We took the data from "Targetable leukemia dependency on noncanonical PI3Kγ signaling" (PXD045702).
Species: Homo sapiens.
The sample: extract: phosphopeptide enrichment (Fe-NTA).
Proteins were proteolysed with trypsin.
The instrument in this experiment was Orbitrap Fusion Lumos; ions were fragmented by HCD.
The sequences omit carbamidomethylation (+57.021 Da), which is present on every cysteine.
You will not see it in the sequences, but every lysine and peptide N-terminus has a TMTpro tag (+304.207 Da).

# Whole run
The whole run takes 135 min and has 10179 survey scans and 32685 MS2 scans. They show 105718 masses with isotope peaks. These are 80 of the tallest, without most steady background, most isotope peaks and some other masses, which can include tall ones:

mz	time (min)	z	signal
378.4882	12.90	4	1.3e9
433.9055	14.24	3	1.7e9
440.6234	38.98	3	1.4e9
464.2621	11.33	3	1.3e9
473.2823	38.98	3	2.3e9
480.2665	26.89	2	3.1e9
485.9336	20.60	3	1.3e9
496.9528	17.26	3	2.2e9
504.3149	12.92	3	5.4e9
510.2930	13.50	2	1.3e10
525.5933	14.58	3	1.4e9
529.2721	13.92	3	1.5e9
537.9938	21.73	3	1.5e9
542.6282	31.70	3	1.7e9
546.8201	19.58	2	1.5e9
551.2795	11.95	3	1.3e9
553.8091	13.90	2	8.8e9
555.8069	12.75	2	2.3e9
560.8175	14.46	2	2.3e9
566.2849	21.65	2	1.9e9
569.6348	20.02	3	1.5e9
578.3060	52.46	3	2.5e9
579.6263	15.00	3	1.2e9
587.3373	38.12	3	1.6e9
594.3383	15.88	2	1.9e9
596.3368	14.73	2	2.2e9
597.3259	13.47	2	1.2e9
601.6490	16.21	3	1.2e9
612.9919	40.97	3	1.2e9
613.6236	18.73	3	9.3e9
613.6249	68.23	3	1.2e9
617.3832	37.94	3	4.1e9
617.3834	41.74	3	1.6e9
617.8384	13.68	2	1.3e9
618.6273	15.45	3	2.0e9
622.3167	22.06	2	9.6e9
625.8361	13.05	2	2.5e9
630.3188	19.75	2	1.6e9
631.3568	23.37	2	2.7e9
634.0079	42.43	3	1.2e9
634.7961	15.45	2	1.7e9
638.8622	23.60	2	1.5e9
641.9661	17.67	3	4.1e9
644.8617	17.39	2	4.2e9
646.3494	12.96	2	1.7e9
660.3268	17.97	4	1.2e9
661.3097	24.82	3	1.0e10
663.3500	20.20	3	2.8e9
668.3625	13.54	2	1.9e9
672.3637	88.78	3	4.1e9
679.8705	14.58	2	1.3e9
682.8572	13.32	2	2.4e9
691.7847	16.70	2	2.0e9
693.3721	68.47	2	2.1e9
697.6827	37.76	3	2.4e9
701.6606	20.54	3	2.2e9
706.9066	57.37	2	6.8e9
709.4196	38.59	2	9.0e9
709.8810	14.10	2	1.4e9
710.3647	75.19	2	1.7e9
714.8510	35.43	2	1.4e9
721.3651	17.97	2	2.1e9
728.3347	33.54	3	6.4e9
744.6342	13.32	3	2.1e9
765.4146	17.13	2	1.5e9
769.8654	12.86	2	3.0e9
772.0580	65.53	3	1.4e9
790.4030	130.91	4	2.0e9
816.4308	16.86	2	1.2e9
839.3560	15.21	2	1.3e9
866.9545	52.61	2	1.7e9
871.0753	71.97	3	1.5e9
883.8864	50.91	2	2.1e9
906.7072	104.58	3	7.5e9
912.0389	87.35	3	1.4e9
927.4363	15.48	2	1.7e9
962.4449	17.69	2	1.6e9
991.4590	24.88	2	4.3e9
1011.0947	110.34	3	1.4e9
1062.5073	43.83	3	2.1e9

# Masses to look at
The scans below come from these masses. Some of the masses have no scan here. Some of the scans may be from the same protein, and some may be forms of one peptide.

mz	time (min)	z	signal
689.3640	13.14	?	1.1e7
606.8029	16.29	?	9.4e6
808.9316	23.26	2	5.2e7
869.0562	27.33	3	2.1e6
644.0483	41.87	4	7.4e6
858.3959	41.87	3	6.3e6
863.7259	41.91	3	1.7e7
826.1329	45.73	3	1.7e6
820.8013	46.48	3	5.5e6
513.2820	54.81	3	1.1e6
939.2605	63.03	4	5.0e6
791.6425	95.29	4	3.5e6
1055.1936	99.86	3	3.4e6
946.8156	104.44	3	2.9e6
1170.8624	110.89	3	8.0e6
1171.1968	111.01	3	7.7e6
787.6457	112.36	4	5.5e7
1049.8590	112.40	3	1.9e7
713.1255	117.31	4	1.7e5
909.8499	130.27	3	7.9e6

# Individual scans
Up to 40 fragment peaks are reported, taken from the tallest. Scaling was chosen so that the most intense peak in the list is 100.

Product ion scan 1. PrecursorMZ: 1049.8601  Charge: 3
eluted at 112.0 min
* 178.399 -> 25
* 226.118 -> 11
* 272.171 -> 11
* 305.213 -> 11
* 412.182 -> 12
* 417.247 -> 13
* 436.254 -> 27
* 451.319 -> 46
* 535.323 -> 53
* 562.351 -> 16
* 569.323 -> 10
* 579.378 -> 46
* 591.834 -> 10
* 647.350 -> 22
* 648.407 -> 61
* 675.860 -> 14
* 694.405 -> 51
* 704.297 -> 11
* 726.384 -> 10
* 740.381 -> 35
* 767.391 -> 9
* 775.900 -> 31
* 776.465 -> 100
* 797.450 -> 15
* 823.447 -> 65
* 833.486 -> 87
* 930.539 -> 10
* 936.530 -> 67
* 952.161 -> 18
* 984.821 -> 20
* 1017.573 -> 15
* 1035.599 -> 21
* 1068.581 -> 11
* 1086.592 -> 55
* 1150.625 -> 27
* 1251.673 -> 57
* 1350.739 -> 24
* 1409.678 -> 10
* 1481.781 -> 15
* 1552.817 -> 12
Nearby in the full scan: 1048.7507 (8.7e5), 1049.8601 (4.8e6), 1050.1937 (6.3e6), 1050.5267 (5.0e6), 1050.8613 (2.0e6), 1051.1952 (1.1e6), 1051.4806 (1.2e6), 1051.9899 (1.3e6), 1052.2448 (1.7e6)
First choice: MVIQGPSS[Phospho]PQGEAMVTDVLEDQK (confident)
Source protein: TP53-binding protein 1 (TP53BP1, Q12888)
Peaks accounted for:
b4	776.465
b5	833.486
y5	936.530
y4	823.447
b3	648.407
y8	1251.673
b8-H3PO4	1086.592
b2	535.323
y3	694.405
y2	579.378
y1	451.319
b1	436.254
y7	1150.625
y9	1350.739
y6	1035.599
y2-NH3	562.351
y10	1481.781
b7	1017.573
internal PQGE	412.182
y11	1552.817
whole tag	305.213
internal PQ	226.118
b6	930.539
b10	1409.678

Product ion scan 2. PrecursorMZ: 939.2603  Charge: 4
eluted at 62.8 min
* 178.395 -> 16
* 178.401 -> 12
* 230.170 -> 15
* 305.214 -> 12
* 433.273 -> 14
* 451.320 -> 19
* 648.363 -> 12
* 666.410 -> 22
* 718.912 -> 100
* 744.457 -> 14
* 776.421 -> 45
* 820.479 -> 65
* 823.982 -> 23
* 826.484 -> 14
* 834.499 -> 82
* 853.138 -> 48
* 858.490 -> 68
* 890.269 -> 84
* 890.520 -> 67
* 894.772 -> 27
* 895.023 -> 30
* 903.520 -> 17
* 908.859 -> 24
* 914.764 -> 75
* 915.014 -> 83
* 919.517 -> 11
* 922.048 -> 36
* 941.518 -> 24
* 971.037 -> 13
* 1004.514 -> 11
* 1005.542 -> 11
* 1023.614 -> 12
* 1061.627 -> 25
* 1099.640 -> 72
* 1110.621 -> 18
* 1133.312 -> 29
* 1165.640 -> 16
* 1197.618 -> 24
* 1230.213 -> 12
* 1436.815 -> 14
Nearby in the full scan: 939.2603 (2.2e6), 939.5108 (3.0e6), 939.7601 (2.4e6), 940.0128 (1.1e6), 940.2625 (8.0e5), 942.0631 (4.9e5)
First choice: QSQQPMKPIS[Phospho]PVKDPVS[Phospho]PASQK (confident)
Source protein: TP53-binding protein 1 (TP53BP1, Q12888)
Peaks accounted for:
b7²⁺	718.912
precursor-H3PO4⁴⁺+i	915.014
y5	834.499
precursor-H3PO4⁴⁺	914.764
y8-H3PO4	1099.640
b10-H3PO4²⁺	858.490
b14³⁺	853.138
b4	776.421
y12-H3PO4²⁺	922.048
y8	1197.618
b9²⁺	823.982
y3	666.410
y1	451.320
y15-H3PO4²⁺	1110.621
y6-H3PO4	903.520
b1	433.273
internal PVKD	744.457
b7	1436.815
y12²⁺	971.037
b14-H3PO4²⁺	1230.213
whole tag	305.214
b3	648.363
b12²⁺	1005.542
b6	1004.514

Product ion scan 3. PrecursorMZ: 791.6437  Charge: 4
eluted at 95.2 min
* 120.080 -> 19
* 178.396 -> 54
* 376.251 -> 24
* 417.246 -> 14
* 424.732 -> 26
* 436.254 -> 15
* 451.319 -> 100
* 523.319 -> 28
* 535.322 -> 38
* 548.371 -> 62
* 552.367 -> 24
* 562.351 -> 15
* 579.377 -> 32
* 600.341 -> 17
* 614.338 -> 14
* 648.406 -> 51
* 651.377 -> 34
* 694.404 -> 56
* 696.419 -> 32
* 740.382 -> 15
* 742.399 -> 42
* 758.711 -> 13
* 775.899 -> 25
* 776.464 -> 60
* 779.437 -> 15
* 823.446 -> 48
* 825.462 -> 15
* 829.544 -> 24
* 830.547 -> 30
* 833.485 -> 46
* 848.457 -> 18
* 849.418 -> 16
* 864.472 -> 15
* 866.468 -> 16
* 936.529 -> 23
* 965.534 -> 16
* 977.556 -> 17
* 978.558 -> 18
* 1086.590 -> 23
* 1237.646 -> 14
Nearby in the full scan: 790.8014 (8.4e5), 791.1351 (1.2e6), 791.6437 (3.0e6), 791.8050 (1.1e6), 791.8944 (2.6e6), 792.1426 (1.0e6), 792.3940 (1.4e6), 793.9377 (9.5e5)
Compared with scan 1, the neutral mass is about 15.99 Da heavier. Recurring here: scan 1's b3, b4, b5, y1, y2, y3, y4 and y5.
First choice: MVIQGPSS[Phospho]PQGEAM[Oxidation]VTDVLEDQK (likely) or MVIQGPS[Phospho]SPQGEAM[Oxidation]VTDVLEDQK (unlikely) or MVIQGPSSPQGEAM[Oxidation]VT[Phospho]DVLEDQK (unlikely)
Same sequence; the site is what is uncertain.
Source protein: TP53-binding protein 1 (TP53BP1, Q12888)
Peaks accounted for (best match):
y1	451.319
b4	776.464
y3	694.404
b3	648.406
y4	823.446
b5	833.485
b2	535.322
y2	579.377
y11-H2O²⁺	775.899
b8-H3PO4	1086.590
y5	936.529
y10-H2O²⁺	740.382
y2-NH3	562.351
b1	436.254

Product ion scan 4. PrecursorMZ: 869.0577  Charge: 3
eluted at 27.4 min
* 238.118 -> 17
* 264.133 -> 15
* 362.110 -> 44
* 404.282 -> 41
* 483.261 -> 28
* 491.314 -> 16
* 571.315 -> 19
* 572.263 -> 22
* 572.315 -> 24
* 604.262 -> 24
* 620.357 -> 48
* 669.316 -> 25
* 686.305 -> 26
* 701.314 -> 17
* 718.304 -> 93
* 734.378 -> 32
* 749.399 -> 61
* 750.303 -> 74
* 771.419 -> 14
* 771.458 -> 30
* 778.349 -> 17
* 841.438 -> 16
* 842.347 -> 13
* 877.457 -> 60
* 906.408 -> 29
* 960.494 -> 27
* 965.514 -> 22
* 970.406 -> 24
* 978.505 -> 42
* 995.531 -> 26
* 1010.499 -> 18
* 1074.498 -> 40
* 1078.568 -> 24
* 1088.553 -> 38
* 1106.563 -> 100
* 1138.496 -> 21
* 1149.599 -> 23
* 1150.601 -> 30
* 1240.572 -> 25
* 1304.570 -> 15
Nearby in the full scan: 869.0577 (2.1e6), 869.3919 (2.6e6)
First choice: VSEEQTQPPS[Phospho]PAGAGM[Oxidation]STAM[Oxidation]GR (confident)
Source protein: Gamma-interferon-inducible protein 16 (IFI16, Q16666)
Peaks accounted for:
b7	1106.563
y15-CH4SO²⁺	718.304
y15²⁺	750.303
b4	749.399
b5	877.457
b3	620.357
internal PPS[Phospho]	362.110
b6	978.505
b1	404.282
y12-CH4SO	1074.498
b7-H2O	1088.553
y10-CH4SO	906.408
b6-H2O	960.494
a7	1078.568
y13-H3PO4²⁺	604.262
y10	970.406
y12	1138.496
y15-H3PO4²⁺	701.314
y8-CH4SO	778.349
b2	491.314
y14-H3PO4	1304.570
y8	842.347

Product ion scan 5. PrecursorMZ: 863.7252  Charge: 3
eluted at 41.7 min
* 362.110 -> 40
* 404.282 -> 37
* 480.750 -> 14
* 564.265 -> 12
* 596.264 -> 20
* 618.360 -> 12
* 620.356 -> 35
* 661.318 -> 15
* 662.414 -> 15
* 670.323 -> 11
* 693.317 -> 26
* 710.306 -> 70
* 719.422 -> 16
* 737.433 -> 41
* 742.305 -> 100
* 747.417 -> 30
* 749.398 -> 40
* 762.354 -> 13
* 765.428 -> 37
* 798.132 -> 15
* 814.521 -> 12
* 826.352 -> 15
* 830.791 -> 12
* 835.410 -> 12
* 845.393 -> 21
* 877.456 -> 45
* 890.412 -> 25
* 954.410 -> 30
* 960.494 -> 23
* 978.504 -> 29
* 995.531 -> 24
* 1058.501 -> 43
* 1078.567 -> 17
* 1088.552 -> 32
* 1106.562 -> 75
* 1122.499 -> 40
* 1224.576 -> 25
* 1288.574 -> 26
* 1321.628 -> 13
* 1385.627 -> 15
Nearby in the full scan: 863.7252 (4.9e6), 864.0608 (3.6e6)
Compared with scan 4, the neutral mass is about 16.00 Da lighter. Shared peaks include scan 4's b1, b3, b4, b5, b6 and b7. Shifted by that mass, divided by the ion's charge: scan 4's y8 to 826.352, y10 to 954.410, y12 to 1122.499, y15²⁺ to 742.305.
First choice: VSEEQTQPPS[Phospho]PAGAGM[Oxidation]STAMGR (possible) or VSEEQTQPPS[Phospho]PAGAGMSTAM[Oxidation]GR (unlikely)
Same sequence; the site is what is uncertain.
Source protein: Gamma-interferon-inducible protein 16 (IFI16, Q16666)
Peaks accounted for (best match):
y15²⁺	742.305
b7	1106.562
y15-CH4SO²⁺	710.306
b5	877.456
y12-CH4SO	1058.501
internal PPS[Phospho]	362.110
b4	749.398
y12	1122.499
b1	404.282
b3	620.356
b7-H2O	1088.552
y10	954.410
b6	978.504
y14-H3PO4	1288.574
y15-H3PO4²⁺	693.317
y10-CH4SO	890.412
b6-H2O	960.494
y13-H3PO4²⁺	596.264
a7	1078.567
y8	826.352
y15-H3PO4	1385.627
y8-CH4SO	762.354

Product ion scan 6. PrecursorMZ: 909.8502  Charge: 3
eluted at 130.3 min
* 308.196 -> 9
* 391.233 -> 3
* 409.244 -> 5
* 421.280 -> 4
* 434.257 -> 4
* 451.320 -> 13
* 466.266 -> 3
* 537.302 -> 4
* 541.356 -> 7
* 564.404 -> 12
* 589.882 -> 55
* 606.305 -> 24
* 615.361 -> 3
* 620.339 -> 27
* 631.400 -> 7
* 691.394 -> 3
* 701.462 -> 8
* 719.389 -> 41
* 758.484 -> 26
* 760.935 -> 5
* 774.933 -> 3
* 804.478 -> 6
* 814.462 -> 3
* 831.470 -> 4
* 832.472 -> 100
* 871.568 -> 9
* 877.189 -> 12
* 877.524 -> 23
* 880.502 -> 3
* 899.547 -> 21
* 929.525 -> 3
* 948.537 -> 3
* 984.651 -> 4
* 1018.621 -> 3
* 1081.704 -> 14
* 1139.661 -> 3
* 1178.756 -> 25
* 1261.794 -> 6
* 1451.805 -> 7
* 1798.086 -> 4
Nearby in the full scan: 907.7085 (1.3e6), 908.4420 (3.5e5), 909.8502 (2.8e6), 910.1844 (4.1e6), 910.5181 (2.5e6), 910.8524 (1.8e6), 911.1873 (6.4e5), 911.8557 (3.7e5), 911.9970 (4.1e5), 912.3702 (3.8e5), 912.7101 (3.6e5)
First choice: EGDIIPPLTGAT[Phospho]PPLIGHLK (confident)
Source protein: TP53-binding protein 1 (TP53BP1, Q12888)
Peaks accounted for:
b5	832.472
y8²⁺	589.882
b4	719.389
y4	758.484
y8	1178.756
b3	606.305
precursor-H3PO4³⁺+i	877.524
y15-H3PO4²⁺	899.547
y7	1081.704
y1	451.320
precursor-H3PO4³⁺	877.189
y2	564.404
internal IPP	308.196
y5	871.568
y3	701.462
y7²⁺	541.356
y9-H3PO4²⁺	631.400
b12-H3PO4	1451.805
a5	804.478
y9-H3PO4	1261.794
internal PPLT	409.244
y6	984.651
b1	434.257
y15-H3PO4	1798.086
internal PPLTGA	537.302
internal IIPP	421.280
y15²⁺	948.537
b6	929.525
b8	1139.661
b5-H2O	814.462
internal PPLTG	466.266
internal PPLIGH	615.361
a4	691.394

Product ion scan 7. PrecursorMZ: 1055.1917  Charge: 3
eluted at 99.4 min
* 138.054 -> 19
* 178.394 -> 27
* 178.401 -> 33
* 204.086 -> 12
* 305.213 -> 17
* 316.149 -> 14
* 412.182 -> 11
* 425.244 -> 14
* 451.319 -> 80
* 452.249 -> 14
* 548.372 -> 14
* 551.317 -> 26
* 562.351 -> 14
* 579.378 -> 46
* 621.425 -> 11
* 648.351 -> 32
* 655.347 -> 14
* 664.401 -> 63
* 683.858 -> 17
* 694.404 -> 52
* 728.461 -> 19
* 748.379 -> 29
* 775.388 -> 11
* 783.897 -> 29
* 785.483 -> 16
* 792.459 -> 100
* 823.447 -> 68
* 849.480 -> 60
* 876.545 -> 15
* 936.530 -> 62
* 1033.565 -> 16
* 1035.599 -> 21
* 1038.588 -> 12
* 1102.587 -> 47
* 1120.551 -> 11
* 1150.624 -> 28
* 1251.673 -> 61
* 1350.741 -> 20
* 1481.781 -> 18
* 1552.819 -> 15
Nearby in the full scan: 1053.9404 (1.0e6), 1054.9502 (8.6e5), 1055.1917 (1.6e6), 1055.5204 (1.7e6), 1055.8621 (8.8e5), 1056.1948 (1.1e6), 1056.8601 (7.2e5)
Relative to scan 1, the neutral mass is about 15.99 Da heavier. The peaks in common include scan 1's y4, y5, y6, y7, y8, y9, y10 and y11. Moved by the same mass: scan 1's b1 to 452.249, b2 to 551.317, b3 to 664.401, b4 to 792.459, b5 to 849.480.
First choice: M[Oxidation]VIQGPSS[Phospho]PQGEAMVTDVLEDQK (confident)
Source protein: TP53-binding protein 1 (TP53BP1, Q12888)
Peaks accounted for:
b4	792.459
y1	451.319
y4	823.447
b3	664.401
y5	936.530
y8	1251.673
b5	849.480
y3	694.404
b8-H3PO4	1102.587
y2	579.378
y7	1150.624
b2	551.317
y6	1035.599
y9	1350.741
b4-CH4SO	728.461
y10	1481.781
whole tag	305.213
b5-CH4SO	785.483
b7	1033.565
y11	1552.819
y2-NH3	562.351
b1	452.249
internal VTD	316.149
internal PQGE	412.182

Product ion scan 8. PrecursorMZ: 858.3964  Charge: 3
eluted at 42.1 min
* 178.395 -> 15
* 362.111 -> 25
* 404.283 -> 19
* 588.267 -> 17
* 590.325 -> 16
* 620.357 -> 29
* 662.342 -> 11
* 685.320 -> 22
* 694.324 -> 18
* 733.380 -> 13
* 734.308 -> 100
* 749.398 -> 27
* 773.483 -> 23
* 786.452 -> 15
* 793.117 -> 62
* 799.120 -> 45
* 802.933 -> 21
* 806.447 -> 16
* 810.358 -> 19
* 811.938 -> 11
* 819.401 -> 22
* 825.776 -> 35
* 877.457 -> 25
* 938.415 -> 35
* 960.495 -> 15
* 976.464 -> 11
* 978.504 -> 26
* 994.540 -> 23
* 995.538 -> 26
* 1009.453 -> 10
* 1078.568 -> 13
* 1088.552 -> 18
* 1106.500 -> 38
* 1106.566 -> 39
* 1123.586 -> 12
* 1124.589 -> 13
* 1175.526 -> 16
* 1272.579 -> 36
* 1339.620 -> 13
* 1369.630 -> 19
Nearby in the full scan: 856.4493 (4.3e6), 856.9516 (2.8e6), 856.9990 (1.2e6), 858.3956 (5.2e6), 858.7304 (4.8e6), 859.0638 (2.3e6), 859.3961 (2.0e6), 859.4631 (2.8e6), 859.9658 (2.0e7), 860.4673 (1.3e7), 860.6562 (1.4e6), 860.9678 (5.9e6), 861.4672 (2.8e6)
Relative to scan 4, this peptide measures about 31.98 Da lighter. Recurring here: scan 4's b1, b3, b4, b5, b6 and b7. Moved by the same mass, divided by the ion's charge: scan 4's y8 to 810.358, y10 to 938.415, y12 to 1106.500, y15²⁺ to 734.308.
First choice: VSEEQTQPPS[Phospho]PAGAGMSTAMGR (confident)
Source protein: Gamma-interferon-inducible protein 16 (IFI16, Q16666)
Peaks accounted for:
y15²⁺	734.308
b7	1106.566
y12	1106.500
y14-H3PO4	1272.579
y10	938.415
b3	620.357
b4	749.398
b6	978.504
b5	877.457
internal PPS[Phospho]	362.111
y15-H3PO4²⁺	685.320
y8	810.358
b1	404.283
y15-H3PO4	1369.630
b7-H2O	1088.552
y13-H3PO4²⁺	588.267
y13-H3PO4	1175.526
b6-H2O	960.495
a7	1078.568
y11	1009.453

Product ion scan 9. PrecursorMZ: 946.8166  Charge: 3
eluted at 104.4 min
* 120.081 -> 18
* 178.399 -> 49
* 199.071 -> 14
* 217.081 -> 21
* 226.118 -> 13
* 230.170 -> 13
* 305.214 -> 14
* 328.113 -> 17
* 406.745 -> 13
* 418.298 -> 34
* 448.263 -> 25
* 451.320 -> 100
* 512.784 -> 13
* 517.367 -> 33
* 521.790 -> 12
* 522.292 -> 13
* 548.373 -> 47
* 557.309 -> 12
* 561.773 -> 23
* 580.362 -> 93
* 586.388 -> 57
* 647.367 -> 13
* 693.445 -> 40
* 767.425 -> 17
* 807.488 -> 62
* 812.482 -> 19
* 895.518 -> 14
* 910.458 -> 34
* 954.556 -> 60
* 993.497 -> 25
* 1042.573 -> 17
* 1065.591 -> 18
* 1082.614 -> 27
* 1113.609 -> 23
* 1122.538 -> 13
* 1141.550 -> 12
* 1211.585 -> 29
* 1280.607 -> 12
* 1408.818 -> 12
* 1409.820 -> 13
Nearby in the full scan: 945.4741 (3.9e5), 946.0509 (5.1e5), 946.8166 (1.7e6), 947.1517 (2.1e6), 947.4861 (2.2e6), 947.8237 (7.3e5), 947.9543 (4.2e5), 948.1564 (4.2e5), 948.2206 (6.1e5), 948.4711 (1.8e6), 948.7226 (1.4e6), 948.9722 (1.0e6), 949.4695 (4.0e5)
First choice: LVS[Phospho]PETEASEESLQFNLEK (confident)
Source protein: TP53-binding protein 1 (TP53BP1, Q12888)
Peaks accounted for:
y1	451.320
y2	580.362
y4	807.488
y5	954.556
b3-H3PO4	586.388
y3	693.445
b1	418.298
b5	910.458
b2	517.367
b8	1211.585
y6	1082.614
b6-H2O	993.497
b8-H3PO4	1113.609
internal SE	217.081
b5-H3PO4	812.482
immonium F	120.081
y6-NH3	1065.591
b7-H3PO4	1042.573
whole tag	305.214
internal SE-H2O	199.071
b7-H2O	1122.538
b9-H2O	1280.607

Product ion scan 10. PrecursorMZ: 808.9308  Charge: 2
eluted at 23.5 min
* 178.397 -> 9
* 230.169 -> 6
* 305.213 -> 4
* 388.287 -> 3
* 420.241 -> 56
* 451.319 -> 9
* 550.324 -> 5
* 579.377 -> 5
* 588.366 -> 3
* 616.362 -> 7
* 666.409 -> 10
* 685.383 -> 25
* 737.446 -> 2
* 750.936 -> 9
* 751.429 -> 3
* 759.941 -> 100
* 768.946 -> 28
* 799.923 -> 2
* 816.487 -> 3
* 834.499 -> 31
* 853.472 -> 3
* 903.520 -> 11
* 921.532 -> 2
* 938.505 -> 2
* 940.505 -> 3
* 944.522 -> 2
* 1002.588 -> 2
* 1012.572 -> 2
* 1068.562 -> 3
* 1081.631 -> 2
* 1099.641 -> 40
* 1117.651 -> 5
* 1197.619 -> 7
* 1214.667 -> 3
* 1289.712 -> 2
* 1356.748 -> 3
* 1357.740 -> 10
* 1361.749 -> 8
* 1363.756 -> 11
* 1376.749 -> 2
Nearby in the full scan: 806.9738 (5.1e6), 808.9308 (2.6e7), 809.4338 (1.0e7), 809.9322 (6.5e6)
Relative to scan 2, the neutral mass is about 2137.17 Da lighter. Recurring here: that scan's y1, y3, y5 and y8.
First choice: DPVS[Phospho]PASQK (confident)
Source protein: TP53-binding protein 1 (TP53BP1, Q12888)
Peaks accounted for:
precursor-H3PO4²⁺	759.941
b1	420.241
y8-H3PO4	1099.641
y5	834.499
b4-H3PO4	685.383
y6-H3PO4	903.520
y3	666.409
y1	451.319
y8	1197.619
b3	616.362
y8-H3PO4²⁺	550.324
y2	579.377
whole tag	305.213
b7-H3PO4	940.505
y5-H2O	816.487
b6-H3PO4	853.472
a3	588.366
b8-H3PO4	1068.562
y4	737.446
precursor-H2O²⁺	799.923
y7-H3PO4	1002.588

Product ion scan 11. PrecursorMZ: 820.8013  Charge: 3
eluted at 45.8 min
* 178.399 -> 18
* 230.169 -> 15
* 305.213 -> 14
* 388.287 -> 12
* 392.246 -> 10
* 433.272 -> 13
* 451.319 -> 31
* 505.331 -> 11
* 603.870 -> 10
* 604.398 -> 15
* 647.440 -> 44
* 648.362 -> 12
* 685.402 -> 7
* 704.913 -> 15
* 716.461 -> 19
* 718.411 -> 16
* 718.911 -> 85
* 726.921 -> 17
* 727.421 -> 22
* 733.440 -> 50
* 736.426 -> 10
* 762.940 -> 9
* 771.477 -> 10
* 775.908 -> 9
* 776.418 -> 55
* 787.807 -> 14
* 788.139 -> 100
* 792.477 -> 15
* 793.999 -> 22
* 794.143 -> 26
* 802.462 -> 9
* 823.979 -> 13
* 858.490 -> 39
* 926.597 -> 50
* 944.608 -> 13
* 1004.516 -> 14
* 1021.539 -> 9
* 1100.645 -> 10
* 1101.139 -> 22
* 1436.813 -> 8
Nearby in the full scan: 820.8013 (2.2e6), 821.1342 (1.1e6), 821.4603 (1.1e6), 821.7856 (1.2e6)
Relative to scan 2, this peptide measures about 1293.63 Da lighter. Shared peaks include scan 2's b1, b3, b4, b6, b7, b7²⁺, b9²⁺ and y1.
First choice: QSQQPMKPIS[Phospho]PVK (confident)
Source protein: TP53-binding protein 1 (TP53BP1, Q12888)
Peaks accounted for:
precursor-H3PO4³⁺	788.139
b7²⁺	718.911
b4	776.418
y6-H3PO4	926.597
y3	647.440
b10-H3PO4²⁺	858.490
y1	451.319
y9-H3PO4²⁺	793.999
y4-H3PO4	716.461
whole tag	305.213
b6	1004.516
b9²⁺	823.979
b1	433.272
b3	648.362
b7	1436.813

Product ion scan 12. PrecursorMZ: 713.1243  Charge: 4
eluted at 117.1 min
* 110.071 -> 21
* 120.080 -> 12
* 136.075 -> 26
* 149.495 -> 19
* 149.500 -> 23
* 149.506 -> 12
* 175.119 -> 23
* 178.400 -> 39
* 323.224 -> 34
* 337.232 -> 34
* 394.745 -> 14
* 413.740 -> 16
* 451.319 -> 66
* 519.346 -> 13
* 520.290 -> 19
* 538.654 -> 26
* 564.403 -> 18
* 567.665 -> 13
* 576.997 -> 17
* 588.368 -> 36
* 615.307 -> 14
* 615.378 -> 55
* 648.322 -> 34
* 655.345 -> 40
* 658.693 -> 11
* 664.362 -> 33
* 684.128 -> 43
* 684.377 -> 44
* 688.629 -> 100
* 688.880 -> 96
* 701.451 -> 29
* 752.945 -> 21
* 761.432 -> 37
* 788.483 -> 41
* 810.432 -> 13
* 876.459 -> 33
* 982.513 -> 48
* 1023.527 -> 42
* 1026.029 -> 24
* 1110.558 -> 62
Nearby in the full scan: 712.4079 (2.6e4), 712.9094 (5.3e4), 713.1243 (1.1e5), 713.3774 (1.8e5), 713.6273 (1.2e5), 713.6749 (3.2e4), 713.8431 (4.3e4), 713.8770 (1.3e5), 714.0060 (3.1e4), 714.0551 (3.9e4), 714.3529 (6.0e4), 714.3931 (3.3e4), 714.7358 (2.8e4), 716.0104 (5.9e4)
First choice: not identified

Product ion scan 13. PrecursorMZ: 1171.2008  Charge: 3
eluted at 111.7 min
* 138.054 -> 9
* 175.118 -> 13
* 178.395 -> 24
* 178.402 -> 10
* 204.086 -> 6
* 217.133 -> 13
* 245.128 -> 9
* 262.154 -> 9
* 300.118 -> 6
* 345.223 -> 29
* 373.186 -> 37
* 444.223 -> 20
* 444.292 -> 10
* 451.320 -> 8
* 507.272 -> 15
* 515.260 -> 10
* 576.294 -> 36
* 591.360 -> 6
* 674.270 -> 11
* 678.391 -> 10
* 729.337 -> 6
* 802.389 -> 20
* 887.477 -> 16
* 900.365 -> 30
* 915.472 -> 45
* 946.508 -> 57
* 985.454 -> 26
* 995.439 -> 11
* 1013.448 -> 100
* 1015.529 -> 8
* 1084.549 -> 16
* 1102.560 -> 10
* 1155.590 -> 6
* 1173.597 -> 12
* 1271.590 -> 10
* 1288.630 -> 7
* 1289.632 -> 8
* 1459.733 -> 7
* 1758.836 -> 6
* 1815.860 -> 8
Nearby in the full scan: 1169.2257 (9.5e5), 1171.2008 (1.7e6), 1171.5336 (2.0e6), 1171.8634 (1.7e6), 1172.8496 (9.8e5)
First choice: SDS[Phospho]PEIPFQAAAGPSDGLDASS[Phospho]PGNSFVGLR picked at isotope +1 (probable)
Source protein: TP53-binding protein 1 (TP53BP1, Q12888)
Peaks accounted for:
b6	1013.448
y9	946.508
b6-H3PO4	915.472
internal PFQ	373.186
b3-H3PO4	576.294
b5	900.365
y3	345.223
a6	985.454
b5-H3PO4	802.389
internal PFQA	444.223
b2	507.272
internal PF-CO	217.133
y1	175.118
y12-H3PO4	1173.597
b3	674.270
b6-H2O	995.439
y11-H3PO4	1102.560
y6	678.391
internal PFQAA	515.260
y4	444.292
internal PF	245.128
y13-H3PO4+i	1289.632
y10-H3PO4	1015.529
y13-H3PO4	1288.630
y5	591.360
internal PSD	300.118

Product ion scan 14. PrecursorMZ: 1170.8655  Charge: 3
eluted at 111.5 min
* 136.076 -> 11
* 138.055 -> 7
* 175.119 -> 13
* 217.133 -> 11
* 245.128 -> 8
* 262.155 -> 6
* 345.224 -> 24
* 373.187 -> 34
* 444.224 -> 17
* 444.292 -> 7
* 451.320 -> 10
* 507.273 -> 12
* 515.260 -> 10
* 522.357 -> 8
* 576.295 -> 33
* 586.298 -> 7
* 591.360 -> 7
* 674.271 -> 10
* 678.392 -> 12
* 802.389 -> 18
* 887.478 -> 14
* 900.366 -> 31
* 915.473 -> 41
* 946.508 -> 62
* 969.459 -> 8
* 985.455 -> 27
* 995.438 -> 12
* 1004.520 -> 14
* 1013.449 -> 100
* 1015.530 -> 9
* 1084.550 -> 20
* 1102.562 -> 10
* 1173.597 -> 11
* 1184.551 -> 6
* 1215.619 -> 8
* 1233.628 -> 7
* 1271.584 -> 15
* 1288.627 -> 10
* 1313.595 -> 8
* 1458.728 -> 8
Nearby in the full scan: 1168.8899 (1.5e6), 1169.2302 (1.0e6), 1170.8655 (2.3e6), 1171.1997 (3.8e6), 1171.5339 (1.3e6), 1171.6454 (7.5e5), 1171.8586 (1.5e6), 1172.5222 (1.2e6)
First choice: SDS[Phospho]PEIPFQAAAGPSDGLDASS[Phospho]PGNSFVGLR (probable)
Source protein: TP53-binding protein 1 (TP53BP1, Q12888)
Peaks accounted for:
b6	1013.449
y9	946.508
b6-H3PO4	915.473
internal PFQ	373.187
b3-H3PO4	576.295
b5	900.366
a6	985.455
y3	345.224
b5-H3PO4	802.389
internal PFQA	444.224
y12	1271.584
y1	175.119
b6-H2O	995.438
y6	678.392
b2	507.273
internal PF-CO	217.133
y12-H3PO4	1173.597
internal PFQAA	515.260
y11-H3PO4	1102.562
b3	674.271
y13-H3PO4	1288.627
y10-H3PO4	1015.530
y15-H3PO4	1458.728
internal PF	245.128
y4	444.292
internal PFQAAA	586.298
y5	591.360

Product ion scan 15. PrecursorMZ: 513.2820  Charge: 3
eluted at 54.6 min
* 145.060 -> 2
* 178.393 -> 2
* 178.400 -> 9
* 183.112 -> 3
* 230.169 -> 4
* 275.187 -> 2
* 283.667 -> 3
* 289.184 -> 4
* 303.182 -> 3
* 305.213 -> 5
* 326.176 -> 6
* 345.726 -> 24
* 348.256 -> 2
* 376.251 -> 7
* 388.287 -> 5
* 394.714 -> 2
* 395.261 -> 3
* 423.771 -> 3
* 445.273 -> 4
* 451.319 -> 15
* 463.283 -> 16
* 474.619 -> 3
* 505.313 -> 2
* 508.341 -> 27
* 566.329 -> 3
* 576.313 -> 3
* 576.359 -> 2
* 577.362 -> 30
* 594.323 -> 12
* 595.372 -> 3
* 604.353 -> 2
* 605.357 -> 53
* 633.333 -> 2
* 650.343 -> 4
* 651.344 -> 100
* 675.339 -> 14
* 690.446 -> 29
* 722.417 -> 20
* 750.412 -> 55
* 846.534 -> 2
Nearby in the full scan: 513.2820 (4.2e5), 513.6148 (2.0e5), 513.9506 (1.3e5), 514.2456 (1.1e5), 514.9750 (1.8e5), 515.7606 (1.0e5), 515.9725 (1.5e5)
First choice: ASMGVLS[Phospho]GK (confident)
Source protein: TP53-binding protein 1 (TP53BP1, Q12888)
Peaks accounted for:
b4	651.344
b5	750.412
y3-H3PO4	577.362
y4-H3PO4	690.446
y2	508.341
y4-H3PO4²⁺	345.726
a5	722.417
b2	463.283
y1	451.319
y3	675.339
b3	594.323
b1	376.251
whole tag	305.213
y3-H3PO4²⁺	289.184
b2-H2O	445.273
y5-H3PO4²⁺	395.261
b3-H2O	576.313
y6-H3PO4²⁺	423.771
a3	566.329
a1	348.256
y4²⁺	394.714
b4-H2O	633.333
y6-H3PO4	846.534

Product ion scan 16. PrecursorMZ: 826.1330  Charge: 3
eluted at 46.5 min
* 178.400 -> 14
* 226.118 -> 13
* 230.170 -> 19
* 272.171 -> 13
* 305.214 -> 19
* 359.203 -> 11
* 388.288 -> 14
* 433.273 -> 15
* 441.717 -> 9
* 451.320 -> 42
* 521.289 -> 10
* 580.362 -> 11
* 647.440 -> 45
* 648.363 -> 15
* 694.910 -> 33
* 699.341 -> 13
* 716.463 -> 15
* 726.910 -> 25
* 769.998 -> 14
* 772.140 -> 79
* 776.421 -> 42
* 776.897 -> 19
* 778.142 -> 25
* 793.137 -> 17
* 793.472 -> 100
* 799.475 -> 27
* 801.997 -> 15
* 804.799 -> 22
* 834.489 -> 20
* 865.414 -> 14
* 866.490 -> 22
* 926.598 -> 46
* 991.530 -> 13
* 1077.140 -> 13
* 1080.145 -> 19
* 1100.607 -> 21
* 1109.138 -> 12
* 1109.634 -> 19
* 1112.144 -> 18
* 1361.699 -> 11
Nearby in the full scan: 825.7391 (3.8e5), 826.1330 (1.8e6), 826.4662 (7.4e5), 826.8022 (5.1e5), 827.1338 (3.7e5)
Compared with scan 11, this peptide measures about 16.00 Da heavier. Recurring here: that scan's b1, b3, b4, y1 and y3. Moved by the same mass, divided by the ion's charge: scan 11's b7²⁺ to 726.910.
First choice: QSQQPM[Oxidation]KPIS[Phospho]PVK (confident)
Source protein: TP53-binding protein 1 (TP53BP1, Q12888)
Peaks accounted for:
precursor-H3PO4³⁺	793.472
y6-H3PO4	926.598
y3	647.440
b4	776.421
y1	451.320
b7²⁺	726.910
b10-H3PO4²⁺	866.490
precursor-CH4SO³⁺	804.799
whole tag	305.214
b1	433.273
y9-H3PO4²⁺	801.997
b3	648.363
y4-H3PO4	716.463
internal QP	226.118

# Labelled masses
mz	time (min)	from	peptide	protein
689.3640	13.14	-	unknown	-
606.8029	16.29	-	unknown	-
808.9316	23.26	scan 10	DPVS[Phospho]PASQK	TP53BP1
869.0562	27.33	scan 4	VSEEQTQPPS[Phospho]PAGAGM[Oxidation]STAM[Oxidation]GR	IFI16
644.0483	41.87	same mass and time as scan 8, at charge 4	VSEEQTQPPS[Phospho]PAGAGMSTAMGR	IFI16
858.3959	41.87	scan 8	VSEEQTQPPS[Phospho]PAGAGMSTAMGR	IFI16
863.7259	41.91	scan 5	VSEEQTQPPS[Phospho]PAGAGM[Oxidation]STAMGR (site uncertain)	IFI16
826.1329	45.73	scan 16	QSQQPM[Oxidation]KPIS[Phospho]PVK	TP53BP1
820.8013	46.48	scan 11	QSQQPMKPIS[Phospho]PVK	TP53BP1
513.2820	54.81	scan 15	ASMGVLS[Phospho]GK	TP53BP1
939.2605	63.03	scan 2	QSQQPMKPIS[Phospho]PVKDPVS[Phospho]PASQK	TP53BP1
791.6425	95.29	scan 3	MVIQGPSS[Phospho]PQGEAM[Oxidation]VTDVLEDQK (site uncertain)	TP53BP1
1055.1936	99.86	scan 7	M[Oxidation]VIQGPSS[Phospho]PQGEAMVTDVLEDQK	TP53BP1
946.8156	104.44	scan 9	LVS[Phospho]PETEASEESLQFNLEK	TP53BP1
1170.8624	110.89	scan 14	SDS[Phospho]PEIPFQAAAGPSDGLDASS[Phospho]PGNSFVGLR	TP53BP1
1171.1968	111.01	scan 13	SDS[Phospho]PEIPFQAAAGPSDGLDASS[Phospho]PGNSFVGLR picked at isotope +1	TP53BP1
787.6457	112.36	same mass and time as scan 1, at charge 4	MVIQGPSS[Phospho]PQGEAMVTDVLEDQK	TP53BP1
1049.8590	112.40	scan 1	MVIQGPSS[Phospho]PQGEAMVTDVLEDQK	TP53BP1
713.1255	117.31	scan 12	unknown	-
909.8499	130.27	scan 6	EGDIIPPLTGAT[Phospho]PPLIGHLK	TP53BP1

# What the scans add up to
- Scans 1, 2, 3, 6, 7, 9, 10, 11, 13, 14, 15 and 16: 8 peptides of TP53-binding protein 1 (TP53BP1, Q12888). These scans cover residues 911-930, 991-1009, 1085-1129, 1460-1490 and 1659-1667 of its 1972 residues.